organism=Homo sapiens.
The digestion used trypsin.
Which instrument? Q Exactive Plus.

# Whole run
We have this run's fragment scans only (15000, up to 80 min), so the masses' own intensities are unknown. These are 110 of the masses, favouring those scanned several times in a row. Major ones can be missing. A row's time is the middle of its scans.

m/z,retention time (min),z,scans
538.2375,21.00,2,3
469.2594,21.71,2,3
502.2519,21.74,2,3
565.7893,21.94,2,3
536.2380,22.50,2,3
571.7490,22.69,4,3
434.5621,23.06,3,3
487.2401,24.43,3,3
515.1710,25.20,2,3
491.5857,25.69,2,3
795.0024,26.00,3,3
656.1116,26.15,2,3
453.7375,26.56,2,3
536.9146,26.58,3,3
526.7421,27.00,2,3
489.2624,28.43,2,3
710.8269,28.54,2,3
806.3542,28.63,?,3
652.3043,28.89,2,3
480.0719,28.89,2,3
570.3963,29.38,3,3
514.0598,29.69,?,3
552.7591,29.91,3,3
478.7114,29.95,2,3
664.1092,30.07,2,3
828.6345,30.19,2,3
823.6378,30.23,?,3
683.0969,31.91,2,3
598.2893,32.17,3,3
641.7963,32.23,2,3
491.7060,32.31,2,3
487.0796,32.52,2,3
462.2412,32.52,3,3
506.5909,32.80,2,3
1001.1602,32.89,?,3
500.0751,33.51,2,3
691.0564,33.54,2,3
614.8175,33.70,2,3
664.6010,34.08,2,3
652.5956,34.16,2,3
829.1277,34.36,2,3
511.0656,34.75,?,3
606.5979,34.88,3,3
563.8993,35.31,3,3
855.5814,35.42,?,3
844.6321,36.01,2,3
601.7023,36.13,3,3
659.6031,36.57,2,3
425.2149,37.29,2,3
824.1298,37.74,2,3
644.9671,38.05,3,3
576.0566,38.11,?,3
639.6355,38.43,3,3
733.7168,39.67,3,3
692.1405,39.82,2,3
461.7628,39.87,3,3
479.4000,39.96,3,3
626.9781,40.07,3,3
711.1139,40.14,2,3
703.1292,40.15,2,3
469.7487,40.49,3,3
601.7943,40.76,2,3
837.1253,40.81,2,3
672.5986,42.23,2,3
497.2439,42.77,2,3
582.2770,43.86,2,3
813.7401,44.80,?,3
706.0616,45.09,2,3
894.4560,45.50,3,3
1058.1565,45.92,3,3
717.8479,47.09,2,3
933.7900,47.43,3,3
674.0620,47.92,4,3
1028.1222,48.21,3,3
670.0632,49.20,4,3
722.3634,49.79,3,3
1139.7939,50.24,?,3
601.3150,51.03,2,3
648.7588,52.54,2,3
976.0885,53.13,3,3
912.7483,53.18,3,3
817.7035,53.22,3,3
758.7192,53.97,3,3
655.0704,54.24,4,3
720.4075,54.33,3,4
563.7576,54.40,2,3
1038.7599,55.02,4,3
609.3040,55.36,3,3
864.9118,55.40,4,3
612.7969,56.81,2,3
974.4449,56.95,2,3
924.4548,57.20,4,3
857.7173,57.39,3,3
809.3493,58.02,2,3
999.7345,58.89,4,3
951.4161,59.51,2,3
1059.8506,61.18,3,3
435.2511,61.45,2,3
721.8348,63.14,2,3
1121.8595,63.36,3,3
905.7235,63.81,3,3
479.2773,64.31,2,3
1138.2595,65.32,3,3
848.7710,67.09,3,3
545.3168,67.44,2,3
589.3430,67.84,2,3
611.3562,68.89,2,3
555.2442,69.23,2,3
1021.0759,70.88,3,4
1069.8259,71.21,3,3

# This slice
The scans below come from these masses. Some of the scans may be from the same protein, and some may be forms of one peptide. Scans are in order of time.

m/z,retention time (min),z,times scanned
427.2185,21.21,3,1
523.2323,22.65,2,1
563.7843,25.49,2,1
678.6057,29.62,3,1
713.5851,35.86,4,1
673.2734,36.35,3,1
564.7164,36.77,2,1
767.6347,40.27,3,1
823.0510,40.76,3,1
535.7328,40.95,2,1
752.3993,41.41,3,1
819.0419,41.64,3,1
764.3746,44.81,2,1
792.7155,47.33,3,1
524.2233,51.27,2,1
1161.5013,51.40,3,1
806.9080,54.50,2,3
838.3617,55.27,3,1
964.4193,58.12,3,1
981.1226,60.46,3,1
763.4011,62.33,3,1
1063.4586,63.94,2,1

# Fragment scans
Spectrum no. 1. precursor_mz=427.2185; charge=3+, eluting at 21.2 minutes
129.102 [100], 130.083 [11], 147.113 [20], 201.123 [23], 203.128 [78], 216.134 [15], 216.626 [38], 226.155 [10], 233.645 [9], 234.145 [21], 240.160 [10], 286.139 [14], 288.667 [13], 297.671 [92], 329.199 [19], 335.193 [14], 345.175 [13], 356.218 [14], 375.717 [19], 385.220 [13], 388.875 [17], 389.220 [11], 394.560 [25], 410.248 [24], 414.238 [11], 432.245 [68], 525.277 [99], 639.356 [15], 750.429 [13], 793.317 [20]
Assigned peaks: 147.113: y1 +K, 234.145: y2 +S, 335.193: y3 +T, 432.245: y4 +P, 216.626: y4++, 329.199: y6++ +PK, 388.875: y10+++, 385.220: b3 +DLR, 129.102: y1-H2O, 216.134: y2-H2O, 414.238: y4-H2O, 525.277: b5-H3PO4, 750.429: b7-H3PO4, 375.717: b7-H3PO4++, 201.123: a2, 394.560: precursor-H3PO4+++, 226.155: PK internal, 286.139: PTS internal
Potential peptides:
  DLRAS(ph)PKPTSK (confidence 0.99)

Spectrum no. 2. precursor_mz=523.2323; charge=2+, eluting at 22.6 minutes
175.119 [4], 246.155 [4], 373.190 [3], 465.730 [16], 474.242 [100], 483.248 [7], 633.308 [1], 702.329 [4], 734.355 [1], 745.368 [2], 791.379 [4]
Assigned peaks: 175.119: y1 +R, 246.155: y2 +A, 633.308: b6, 734.355: y7-H3PO4, 791.379: y8-H3PO4, 702.329: b7-H3PO4, 474.242: precursor-H3PO4++
Potential peptides:
  RGFSANS(ph)AR (confidence 0.90)
  RGFS(ph)ANSAR (confidence 0.05)
Same sequence; the site is what is uncertain.

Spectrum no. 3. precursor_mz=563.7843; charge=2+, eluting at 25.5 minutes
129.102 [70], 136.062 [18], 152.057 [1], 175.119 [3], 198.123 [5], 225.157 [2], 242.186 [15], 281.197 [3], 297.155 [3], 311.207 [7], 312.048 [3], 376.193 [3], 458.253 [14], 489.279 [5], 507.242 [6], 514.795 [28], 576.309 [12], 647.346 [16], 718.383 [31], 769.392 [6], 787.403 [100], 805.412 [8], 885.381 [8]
Assigned peaks: 175.119: y1 +R, 376.193: y3 +NS, 489.279: y4 +L, 576.309: y5 +S, 647.346: y6 +A, 718.383: y7 +A, 885.381: y8 +S(ph), 507.242: y9++ +K, 242.186: b2 +LK, 787.403: y8-H3PO4, 458.253: y9-H3PO4++, 225.157: b2-NH3, 311.207: b3-H3PO4, 514.795: precursor-H3PO4++
Potential peptides:
  LKS(ph)AASLNSR (confidence 0.99)

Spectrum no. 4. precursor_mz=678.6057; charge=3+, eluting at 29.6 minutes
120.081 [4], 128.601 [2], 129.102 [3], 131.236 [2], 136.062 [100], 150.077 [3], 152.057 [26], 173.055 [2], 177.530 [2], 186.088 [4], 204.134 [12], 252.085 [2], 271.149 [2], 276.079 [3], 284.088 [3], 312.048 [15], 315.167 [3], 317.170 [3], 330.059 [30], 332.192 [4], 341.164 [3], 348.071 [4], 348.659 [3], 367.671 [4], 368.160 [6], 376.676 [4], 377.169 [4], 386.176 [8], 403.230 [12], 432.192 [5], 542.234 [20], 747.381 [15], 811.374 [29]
Assigned peaks: 204.134: y2 +GK, 332.192: y3 +Q, 403.230: y4 +A, 811.374: y8, 173.055: b2 +DG, 386.176: b4 +GR, 129.102: y1-H2O, 315.167: y3-NH3, 747.381: y8-CH4SO, 542.234: b6-H3PO4, 348.659: b8-H3PO4++, 377.169: b9-H3PO4++, 271.149: GGR internal, 120.081: imm. F
Potential peptides:
  DGGRSS(ph)PGGQDEGGFM(ox)AQGK (confidence 0.70)
  DGGRS(ph)SPGGQDEGGFM(ox)AQGK (confidence 0.20)
Same sequence; the site is what is uncertain.

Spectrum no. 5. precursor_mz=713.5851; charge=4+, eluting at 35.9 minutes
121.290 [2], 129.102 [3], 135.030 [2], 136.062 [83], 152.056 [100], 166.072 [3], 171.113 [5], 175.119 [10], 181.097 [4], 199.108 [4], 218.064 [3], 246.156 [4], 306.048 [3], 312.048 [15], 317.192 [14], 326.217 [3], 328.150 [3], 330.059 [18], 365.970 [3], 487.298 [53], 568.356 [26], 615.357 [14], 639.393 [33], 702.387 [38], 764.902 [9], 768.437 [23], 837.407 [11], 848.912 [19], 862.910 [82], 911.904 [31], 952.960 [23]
Assigned peaks: 175.119: y1 +R, 246.156: y2 +A, 317.192: y3 +A, 487.298: y5 +GL, 615.357: y6 +Q, 702.387: y7 +S, 837.407: y15++, 568.356: b6, 639.393: b7 +A, 768.437: b8 +E, 911.904: b17++, 862.910: b17-H3PO4++, 171.113: AV internal, 181.097: PT-H2O internal, 199.108: PT internal, 328.150: EPT internal
Potential peptides:
  LRGAVAAEGAS(ph)DTEREEPTESQGLAAR (confidence 0.85)
  LRGAVAAEGASDT(ph)EREEPTESQGLAAR (confidence 0.05)
Same sequence; the site is what is uncertain.

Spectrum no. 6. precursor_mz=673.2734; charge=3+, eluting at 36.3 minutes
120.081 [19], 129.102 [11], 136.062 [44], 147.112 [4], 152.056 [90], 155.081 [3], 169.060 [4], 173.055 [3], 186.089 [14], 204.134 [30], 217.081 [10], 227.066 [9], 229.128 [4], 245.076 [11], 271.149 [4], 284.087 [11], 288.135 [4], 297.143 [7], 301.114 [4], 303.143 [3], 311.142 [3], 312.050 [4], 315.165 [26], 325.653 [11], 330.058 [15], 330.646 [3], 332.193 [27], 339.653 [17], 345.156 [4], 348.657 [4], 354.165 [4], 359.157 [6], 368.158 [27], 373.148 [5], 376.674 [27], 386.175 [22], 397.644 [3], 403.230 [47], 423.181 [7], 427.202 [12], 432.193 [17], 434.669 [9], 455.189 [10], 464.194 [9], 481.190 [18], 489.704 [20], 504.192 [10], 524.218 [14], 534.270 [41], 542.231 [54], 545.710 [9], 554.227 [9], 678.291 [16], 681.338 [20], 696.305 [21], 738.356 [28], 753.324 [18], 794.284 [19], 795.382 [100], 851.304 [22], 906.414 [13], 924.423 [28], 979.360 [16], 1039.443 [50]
Assigned peaks: 147.112: y1 +K, 204.134: y2 +G, 332.193: y3 +Q, 403.230: y4 +A, 534.270: y5 +M, 681.338: y6 +F, 738.356: y7 +G, 795.382: y8 +G, 924.423: y9 +E, 1039.443: y10 +D, 173.055: b2 +DG, 386.175: b4 +GR, 794.284: b8, 397.644: b8++, 851.304: b9 +G, 979.360: b10 +Q, 129.102: y1-H2O, 315.165: y3-NH3, 906.414: y9-H2O, 542.231: b6-H3PO4, 696.305: b8-H3PO4, 348.657: b8-H3PO4++, 753.324: b9-H3PO4, 155.081: PG internal, 186.089: GQ internal, 217.081: DE-CO internal, 227.066: DE-H2O internal, 245.076: DE internal, 271.149: GGR internal, 301.114: GQD internal, 455.189: PGGQD internal, 120.081: imm. F
Potential peptides:
  DGGRSS(ph)PGGQDEGGFMAQGK (confidence 0.80)
  DGGRS(ph)SPGGQDEGGFMAQGK (confidence 0.20)
Same sequence; the site is what is uncertain.

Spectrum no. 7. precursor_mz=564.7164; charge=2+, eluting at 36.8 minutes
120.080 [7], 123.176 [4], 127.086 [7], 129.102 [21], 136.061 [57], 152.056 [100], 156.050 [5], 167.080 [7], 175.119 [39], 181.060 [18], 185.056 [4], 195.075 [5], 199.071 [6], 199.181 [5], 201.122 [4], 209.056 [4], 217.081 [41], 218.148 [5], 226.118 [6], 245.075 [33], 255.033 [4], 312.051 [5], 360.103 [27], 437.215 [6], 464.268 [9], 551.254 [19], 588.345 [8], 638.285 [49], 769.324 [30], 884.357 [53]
Assigned peaks: 175.119: y1 +R, 437.215: y3 +FD, 551.254: y4 +N, 638.285: y5 +S, 769.324: y6 +M, 884.357: y7 +D, 245.075: b2 +DE, 360.103: b3 +D, 217.081: a2, 120.080: imm. F
Potential peptides:
  DEDMSNFDR (confidence 0.99)

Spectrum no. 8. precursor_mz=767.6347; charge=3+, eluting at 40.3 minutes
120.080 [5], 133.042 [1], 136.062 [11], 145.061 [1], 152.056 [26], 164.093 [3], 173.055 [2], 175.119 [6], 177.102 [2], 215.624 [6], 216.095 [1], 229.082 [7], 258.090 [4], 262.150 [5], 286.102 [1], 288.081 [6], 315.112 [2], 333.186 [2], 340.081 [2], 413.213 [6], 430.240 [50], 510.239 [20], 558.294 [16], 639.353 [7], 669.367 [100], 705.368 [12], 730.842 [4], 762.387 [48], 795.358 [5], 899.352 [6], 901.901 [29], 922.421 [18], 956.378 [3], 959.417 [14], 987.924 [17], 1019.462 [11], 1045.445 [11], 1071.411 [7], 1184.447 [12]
Assigned peaks: 175.119: y1 +R, 262.150: y2 +S, 333.186: y3 +A, 430.240: y4 +P, 215.624: y4++, 558.294: y5 +Q, 705.368: y6 +F, 762.387: y7 +G, 922.421: y8 +C(cam), 1019.462: y9 +P, 510.239: y9++, 730.842: y15++, 795.358: y16++ +E, 229.082: b2 +(ac)-AD, 286.102: b3 +G, 413.213: y4-NH3, 901.901: y19-H3PO4++, 959.417: y20-H3PO4++, 987.924: y21-H3PO4++, 1045.445: y22-H3PO4++, 899.352: b9-H3PO4, 956.378: b10-H3PO4, 1184.447: b14-H3PO4, 145.061: SG internal, 173.055: DG internal, 258.090: PC(cam) internal, 288.081: DGD internal, 315.112: GPC(cam) internal, 120.080: imm. F, 133.042: imm. C(cam)
Potential peptides:
  (ac)-ADGDSGS(ph)ERGGGGGPC(cam)GFQPASR (confidence 0.50)
  (ac)-ADGDS(ph)GSERGGGGGPC(cam)GFQPASR (confidence 0.45)
Same sequence; the site is what is uncertain.

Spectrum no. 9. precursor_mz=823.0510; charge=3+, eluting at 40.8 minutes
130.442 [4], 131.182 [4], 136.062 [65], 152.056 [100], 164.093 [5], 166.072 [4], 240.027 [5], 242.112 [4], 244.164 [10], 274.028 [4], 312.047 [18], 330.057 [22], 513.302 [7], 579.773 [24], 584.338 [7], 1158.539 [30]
Assigned peaks: 244.164: y2 +PK, 513.302: y5 +PTA, 584.338: y6 +A, 1158.539: y11, 579.773: y11++
Potential peptides:
  VSKS(ph)PSPASTSTVPNM(ox)TDAPTAPK (confidence 0.20)
  VSKSPS(ph)PASTSTVPNM(ox)TDAPTAPK (confidence 0.20)
  none of these (confidence 0.60)
Same sequence; the site is what is uncertain.

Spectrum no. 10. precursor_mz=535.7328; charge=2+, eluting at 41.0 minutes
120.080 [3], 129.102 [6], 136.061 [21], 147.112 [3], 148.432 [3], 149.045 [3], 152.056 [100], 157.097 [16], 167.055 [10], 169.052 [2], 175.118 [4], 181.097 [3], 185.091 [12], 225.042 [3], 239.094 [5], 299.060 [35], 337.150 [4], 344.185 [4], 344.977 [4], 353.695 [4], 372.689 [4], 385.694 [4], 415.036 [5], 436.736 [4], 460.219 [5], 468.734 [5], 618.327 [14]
Assigned peaks: 147.112: y1 +K, 618.327: y5, 185.091: b2 +SP, 129.102: y1-H2O, 344.185: y6-H3PO4++, 157.097: a2
Potential peptides:
  SPTS(ph)PLNM(ox)K (confidence 0.75)
  SPT(ph)SPLNM(ox)K (confidence 0.10)
  S(ph)PTSPLNM(ox)K (confidence 0.10)
Same sequence; the site is what is uncertain.

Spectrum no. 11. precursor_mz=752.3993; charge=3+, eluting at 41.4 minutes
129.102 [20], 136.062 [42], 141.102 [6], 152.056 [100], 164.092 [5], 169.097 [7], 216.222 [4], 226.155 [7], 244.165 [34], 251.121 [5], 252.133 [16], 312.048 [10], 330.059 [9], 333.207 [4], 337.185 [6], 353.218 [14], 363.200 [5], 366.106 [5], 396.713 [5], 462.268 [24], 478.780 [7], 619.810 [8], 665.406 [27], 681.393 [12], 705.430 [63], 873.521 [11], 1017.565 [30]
Assigned peaks: 244.165: y2 +PK, 705.430: y7, 353.218: y7++, 873.521: y9 +PA, 619.810: y12++ +PST(ph), 681.393: b7, 1017.565: b11, 129.102: y1-H2O, 226.155: y2-H2O, 478.780: y10-H3PO4++, 337.185: PAAP internal, 363.200: PAPP internal, 366.106: PST(ph) internal, 462.268: PPPAV internal
Potential peptides:
  LKAEPAAPPAAPST(ph)PAPPPAVPK (confidence 0.75)
  LKAEPAAPPAAPS(ph)TPAPPPAVPK (confidence 0.15)
Same sequence; the site is what is uncertain.

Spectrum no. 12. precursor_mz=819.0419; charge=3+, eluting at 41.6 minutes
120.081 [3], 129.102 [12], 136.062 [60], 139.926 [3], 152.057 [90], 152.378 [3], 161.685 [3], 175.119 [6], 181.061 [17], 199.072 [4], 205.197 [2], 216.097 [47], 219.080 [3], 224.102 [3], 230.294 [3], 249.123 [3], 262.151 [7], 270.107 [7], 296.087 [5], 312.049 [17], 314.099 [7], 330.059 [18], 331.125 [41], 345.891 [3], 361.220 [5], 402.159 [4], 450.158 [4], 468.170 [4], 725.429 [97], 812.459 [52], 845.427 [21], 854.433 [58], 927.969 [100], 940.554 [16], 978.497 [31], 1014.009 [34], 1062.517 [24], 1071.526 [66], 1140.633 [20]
Assigned peaks: 175.119: y1 +R, 262.151: y2 +S, 361.220: y3 +V, 725.429: y7, 812.459: y8 +S, 940.554: y9 +K, 1140.633: y11 +AE, 216.097: b2 +SQ, 331.125: b3 +D, 402.159: b4 +A, 854.433: y17-H3PO4++, 927.969: y18-H3PO4++, 978.497: y19-H3PO4++, 1014.009: y20-H3PO4++, 1071.526: y21-H3PO4++, 199.072: b2-NH3, 314.099: b3-NH3, 249.123: TF internal, 120.081: imm. F
Potential peptides:
  SQDATFS(ph)PGSEQAEKSPGPIVSR (confidence 0.85)
  SQDATFSPGS(ph)EQAEKSPGPIVSR (confidence 0.10)
Same sequence; the site is what is uncertain.

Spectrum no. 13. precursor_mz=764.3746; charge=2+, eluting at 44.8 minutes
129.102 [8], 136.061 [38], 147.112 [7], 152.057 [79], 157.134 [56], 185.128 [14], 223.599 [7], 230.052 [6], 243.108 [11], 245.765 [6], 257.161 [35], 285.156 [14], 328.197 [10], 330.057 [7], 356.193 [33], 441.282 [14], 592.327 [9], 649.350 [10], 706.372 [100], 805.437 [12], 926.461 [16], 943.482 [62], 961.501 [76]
Assigned peaks: 147.112: y1 +K, 592.327: y6, 649.350: y7 +G, 706.372: y8 +G, 805.437: y9 +V, 185.128: b2 +AI, 356.193: b5 +GGG, 129.102: y1-H2O, 961.501: y11-H3PO4, 157.134: a2, 328.197: a5, 285.156: IGGG internal
Potential peptides:
  AIGGGLS(ph)SVGGGSSTIK (confidence 0.65)
  AIGGGLSS(ph)VGGGSSTIK (confidence 0.35)
Same sequence; the site is what is uncertain.

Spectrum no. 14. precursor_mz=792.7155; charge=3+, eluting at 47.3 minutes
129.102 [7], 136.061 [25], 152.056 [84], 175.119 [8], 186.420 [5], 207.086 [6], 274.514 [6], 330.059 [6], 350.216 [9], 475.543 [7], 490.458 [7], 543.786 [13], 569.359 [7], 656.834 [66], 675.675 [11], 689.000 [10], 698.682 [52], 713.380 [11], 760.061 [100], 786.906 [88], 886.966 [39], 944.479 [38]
Assigned peaks: 175.119: y1 +R, 350.216: y6++, 543.786: y10++, 656.834: y12++ +PE, 713.380: y13++ +I, 786.906: y14++ +F, 886.966: y16++ +SI, 944.479: y17++ +D, 675.675: y18+++ +H, 760.061: precursor-H3PO4+++
Potential peptides:
  ALS(ph)HDSIFIPESGQDATRPVR (confidence 0.90)

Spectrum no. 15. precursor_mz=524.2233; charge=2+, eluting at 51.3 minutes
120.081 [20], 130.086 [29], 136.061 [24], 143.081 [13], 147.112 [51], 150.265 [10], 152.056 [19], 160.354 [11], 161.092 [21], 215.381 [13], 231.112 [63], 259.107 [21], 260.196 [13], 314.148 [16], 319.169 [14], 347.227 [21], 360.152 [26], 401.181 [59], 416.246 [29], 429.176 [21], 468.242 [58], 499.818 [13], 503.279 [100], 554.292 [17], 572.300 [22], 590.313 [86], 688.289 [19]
Assigned peaks: 147.112: y1 +K, 260.196: y2 +I, 347.227: y3 +S, 688.289: y6 +SSS(ph), 259.107: b2 +(pyro)-QF, 360.152: b3 +T, 130.086: y1-NH3, 416.246: y4-H3PO4, 503.279: y5-H3PO4, 590.313: y6-H3PO4, 429.176: b4-H2O, 231.112: a2, 120.081: imm. F
Potential peptides:
  (pyro)-QFTSSS(ph)SIK (confidence 0.70)
  (pyro)-QFTSS(ph)SSIK (confidence 0.15)
  (pyro)-QFTS(ph)SSSIK (confidence 0.10)
Same sequence; the site is what is uncertain.

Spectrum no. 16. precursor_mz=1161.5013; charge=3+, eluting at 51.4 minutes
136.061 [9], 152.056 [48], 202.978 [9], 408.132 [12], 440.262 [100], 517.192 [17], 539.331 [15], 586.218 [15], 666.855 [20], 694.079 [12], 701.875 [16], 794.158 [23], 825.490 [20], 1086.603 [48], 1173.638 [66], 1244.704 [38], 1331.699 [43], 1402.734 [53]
Assigned peaks: 440.262: y4, 539.331: y5 +V, 825.490: y8 +GTK, 1086.603: y11 +GGF, 1173.638: y12 +S, 1331.699: y14 +SA, 1402.734: y15 +A, 701.875: y15++, 517.192: b5, 586.218: b6-H2O
Potential peptides:
  DSQDASAEQS(ph)DHDDEVASLASASGGFGTKVPAPR (confidence 0.30)
  DSQDAS(ph)AEQSDHDDEVASLASASGGFGTKVPAPR (confidence 0.15)
  DSQDASAEQSDHDDEVAS(ph)LASASGGFGTKVPAPR (confidence 0.10)
  none of these (confidence 0.45)
Same sequence; the site is what is uncertain.

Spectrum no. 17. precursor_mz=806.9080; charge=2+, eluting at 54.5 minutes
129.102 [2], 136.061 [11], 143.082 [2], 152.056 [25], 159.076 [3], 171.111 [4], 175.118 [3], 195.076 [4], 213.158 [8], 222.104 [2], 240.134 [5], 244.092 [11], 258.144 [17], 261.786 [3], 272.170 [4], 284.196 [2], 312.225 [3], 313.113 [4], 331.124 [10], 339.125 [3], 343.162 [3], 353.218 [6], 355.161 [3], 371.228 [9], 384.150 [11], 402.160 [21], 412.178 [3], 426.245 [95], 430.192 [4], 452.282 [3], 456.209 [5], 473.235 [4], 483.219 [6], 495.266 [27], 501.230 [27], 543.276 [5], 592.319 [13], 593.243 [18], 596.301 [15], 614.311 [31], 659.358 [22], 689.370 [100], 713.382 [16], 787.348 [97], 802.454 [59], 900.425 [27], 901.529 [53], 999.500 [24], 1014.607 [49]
Assigned peaks: 175.118: y1 +R, 272.170: y2 +P, 426.245: y4 +PG, 593.243: y5 +S(ph), 787.348: y7 +PP, 900.425: y8 +L, 999.500: y9 +V, 244.092: b3 +AGD, 331.124: b4 +S, 402.160: b5 +A, 501.230: b6 +V, 614.311: b7 +L, 713.382: b8 +V, 495.266: y5-H3PO4, 592.319: y6-H3PO4, 689.370: y7-H3PO4, 802.454: y8-H3PO4, 901.529: y9-H3PO4, 1014.607: y10-H3PO4, 313.113: b4-H2O, 384.150: b5-H2O, 483.219: b6-H2O, 596.301: b7-H2O, 473.235: a6, 159.076: SA internal, 171.111: AV internal, 213.158: VL internal, 240.134: SAV-H2O internal, 258.144: SAV internal, 284.196: AVL internal, 312.225: VLV internal, 371.228: SAVL internal
Potential peptides:
  AGDSAVLVLPPS(ph)PGPR (confidence 0.99)

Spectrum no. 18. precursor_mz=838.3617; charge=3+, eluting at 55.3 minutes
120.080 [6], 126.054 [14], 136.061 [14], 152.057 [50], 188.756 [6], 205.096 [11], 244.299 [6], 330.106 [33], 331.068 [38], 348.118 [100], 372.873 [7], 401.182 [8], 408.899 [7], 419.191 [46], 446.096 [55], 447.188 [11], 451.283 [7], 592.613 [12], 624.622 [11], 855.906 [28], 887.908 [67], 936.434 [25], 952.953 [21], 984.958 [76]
Assigned peaks: 887.908: y15++, 936.434: y16++ +P, 984.958: y17++ +P, 331.068: b2 +S(ph)Y, 446.096: b3 +D, 855.906: y15-CH4SO++, 348.118: b3-H3PO4, 447.188: b4-H3PO4, 120.080: imm. F
Potential peptides:
  S(ph)YDVPPPPM(ox)EPDHPFYSNISK (confidence 0.80)
  SY(ph)DVPPPPM(ox)EPDHPFYSNISK (confidence 0.10)
Same sequence; the site is what is uncertain.

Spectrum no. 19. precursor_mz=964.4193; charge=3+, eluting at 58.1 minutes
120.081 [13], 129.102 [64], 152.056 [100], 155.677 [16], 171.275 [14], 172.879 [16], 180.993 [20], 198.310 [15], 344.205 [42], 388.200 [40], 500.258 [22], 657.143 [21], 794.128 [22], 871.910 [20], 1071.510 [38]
Assigned peaks: 388.200: b4, 1071.510: b11, 120.081: imm. F
Potential peptides:
  KMGAPESGLAEYLFDKHTLGDS(ph)DNES (confidence 0.20)
  KMGAPESGLAEYLFDKHTLGDSDNES(ph) (confidence 0.15)
  KMGAPESGLAEYLFDKHT(ph)LGDSDNES (confidence 0.15)
  none of these (confidence 0.50)
Same sequence; the site is what is uncertain.

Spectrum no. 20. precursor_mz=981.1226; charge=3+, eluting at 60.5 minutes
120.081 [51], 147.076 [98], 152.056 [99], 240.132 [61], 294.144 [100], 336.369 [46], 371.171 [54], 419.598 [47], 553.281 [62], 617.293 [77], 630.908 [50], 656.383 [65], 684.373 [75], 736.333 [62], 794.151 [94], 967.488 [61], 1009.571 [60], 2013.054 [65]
Assigned peaks: 147.076: y1 +Q, 294.144: y2 +F, 617.293: y5 +PPE, 684.373: b6, 967.488: b9 +PGE, 553.281: b5-H2O, 371.171: PLC(cam) internal, 120.081: imm. F
Potential peptides:
  LPLC(cam)SLPGEPGNGPDQQLQRS(ph)PPEFQ (confidence 0.60)
  none of these (confidence 0.40)

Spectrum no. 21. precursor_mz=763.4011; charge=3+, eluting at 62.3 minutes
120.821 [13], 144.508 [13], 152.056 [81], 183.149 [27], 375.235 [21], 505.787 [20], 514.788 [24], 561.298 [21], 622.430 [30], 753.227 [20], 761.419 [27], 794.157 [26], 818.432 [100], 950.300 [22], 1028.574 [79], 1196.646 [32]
Assigned peaks: 375.235: y3 +SLR, 561.298: y5 +AD, 761.419: y7 +TV, 818.432: y8 +G, 1028.574: y10 +PL, 514.788: y10++, 1196.646: y12 +PA, 505.787: y10-H2O++, 622.430: PVLLKA internal
Potential peptides:
  TSS(ph)DPVLLKAPAPLGTVADSLR (confidence 0.35)
  TS(ph)SDPVLLKAPAPLGTVADSLR (confidence 0.35)
  T(ph)SSDPVLLKAPAPLGTVADSLR (confidence 0.15)
Same sequence; the site is what is uncertain.

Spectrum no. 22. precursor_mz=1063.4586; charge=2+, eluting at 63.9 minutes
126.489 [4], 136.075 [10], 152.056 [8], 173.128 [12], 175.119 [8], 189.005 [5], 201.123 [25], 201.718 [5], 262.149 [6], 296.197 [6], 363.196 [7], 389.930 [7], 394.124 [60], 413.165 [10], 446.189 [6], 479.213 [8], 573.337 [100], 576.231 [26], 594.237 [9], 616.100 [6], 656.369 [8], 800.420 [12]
Assigned peaks: 175.119: y1 +R, 262.149: y2 +S, 363.196: y3 +T, 573.337: y5 +PL, 201.123: b2 +SI, 479.213: b4 +YD, 594.237: b5 +D, 656.369: y6-H3PO4, 800.420: y8-H3PO4, 576.231: b5-H2O, 173.128: a2, 394.124: YDD internal, 136.075: imm. Y
Potential peptides:
  SIYDDISS(ph)PGLGST(ph)PLTSR (confidence 0.65)
  SIYDDIS(ph)SPGLGST(ph)PLTSR (confidence 0.20)
  SIYDDISS(ph)PGLGS(ph)TPLTSR (confidence 0.10)
Same sequence; the site is what is uncertain.

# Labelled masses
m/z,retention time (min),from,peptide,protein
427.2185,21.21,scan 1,DLRAS(ph)PKPTSK,SIPA1L1
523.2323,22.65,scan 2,RGFSANS(ph)AR (site uncertain),"KRT6A (or a close relative), a contaminant"
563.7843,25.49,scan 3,LKS(ph)AASLNSR,"PRSS1 of Bos taurus, a contaminant"
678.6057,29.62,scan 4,DGGRSS(ph)PGGQDEGGFM(ox)AQGK (site uncertain),PXN
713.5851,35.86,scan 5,LRGAVAAEGAS(ph)DTEREEPTESQGLAAR (site uncertain),PHRF1
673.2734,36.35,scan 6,DGGRSS(ph)PGGQDEGGFMAQGK (site uncertain),PXN
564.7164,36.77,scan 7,DEDMSNFDR,PTGES3
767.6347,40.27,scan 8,(ac)-ADGDSGS(ph)ERGGGGGPC(cam)GFQPASR (site uncertain),PURB
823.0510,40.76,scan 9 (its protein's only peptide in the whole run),VSKS(ph)PSPASTSTVPNM(ox)TDAPTAPK (only a guess),"ICE2, if the peptide is right (rests on one peptide)"
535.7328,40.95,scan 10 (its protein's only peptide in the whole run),SPTS(ph)PLNM(ox)K (site uncertain),SMARCA1 (rests on one peptide)
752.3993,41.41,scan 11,LKAEPAAPPAAPST(ph)PAPPPAVPK (site uncertain),PRRC2A
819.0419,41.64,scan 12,SQDATFS(ph)PGSEQAEKSPGPIVSR (site uncertain),ZC3HC1
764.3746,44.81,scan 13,AIGGGLS(ph)SVGGGSSTIK (site uncertain),"KRT6A (or a close relative), a contaminant"
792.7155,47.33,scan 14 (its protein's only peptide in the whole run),ALS(ph)HDSIFIPESGQDATRPVR,CRACDL (rests on one peptide)
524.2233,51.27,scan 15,(pyro)-QFTSSS(ph)SIK (site uncertain),"KRT17 (or a close relative), a contaminant"
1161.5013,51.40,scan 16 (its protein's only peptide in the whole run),DSQDASAEQS(ph)DHDDEVASLASASGGFGTKVPAPR (only a guess),"EDC4, if the peptide is right (rests on one peptide)"
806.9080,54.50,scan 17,AGDSAVLVLPPS(ph)PGPR,PDLIM2
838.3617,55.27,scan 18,S(ph)YDVPPPPM(ox)EPDHPFYSNISK (site uncertain),PGAM1 (or a close relative)
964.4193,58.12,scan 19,KMGAPESGLAEYLFDKHTLGDS(ph)DNES (only a guess),"FTH1, if the peptide is right"
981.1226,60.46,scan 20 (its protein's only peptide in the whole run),LPLC(cam)SLPGEPGNGPDQQLQRS(ph)PPEFQ (uncertain),"ATXN7L3B, if the peptide is right (rests on one peptide)"
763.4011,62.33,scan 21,TSS(ph)DPVLLKAPAPLGTVADSLR (site uncertain),SH2D3A
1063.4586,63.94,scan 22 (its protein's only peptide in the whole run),SIYDDISS(ph)PGLGST(ph)PLTSR (site uncertain),NUP35 (rests on one peptide)

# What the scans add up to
- Scans 2 and 13: 2 peptides of Keratin, type II cytoskeletal 6A (KRT6A, P02538), a common contaminant. These scans cover residues 16-24 and 534-550 of its 564 residues. Each could also come from a close relative.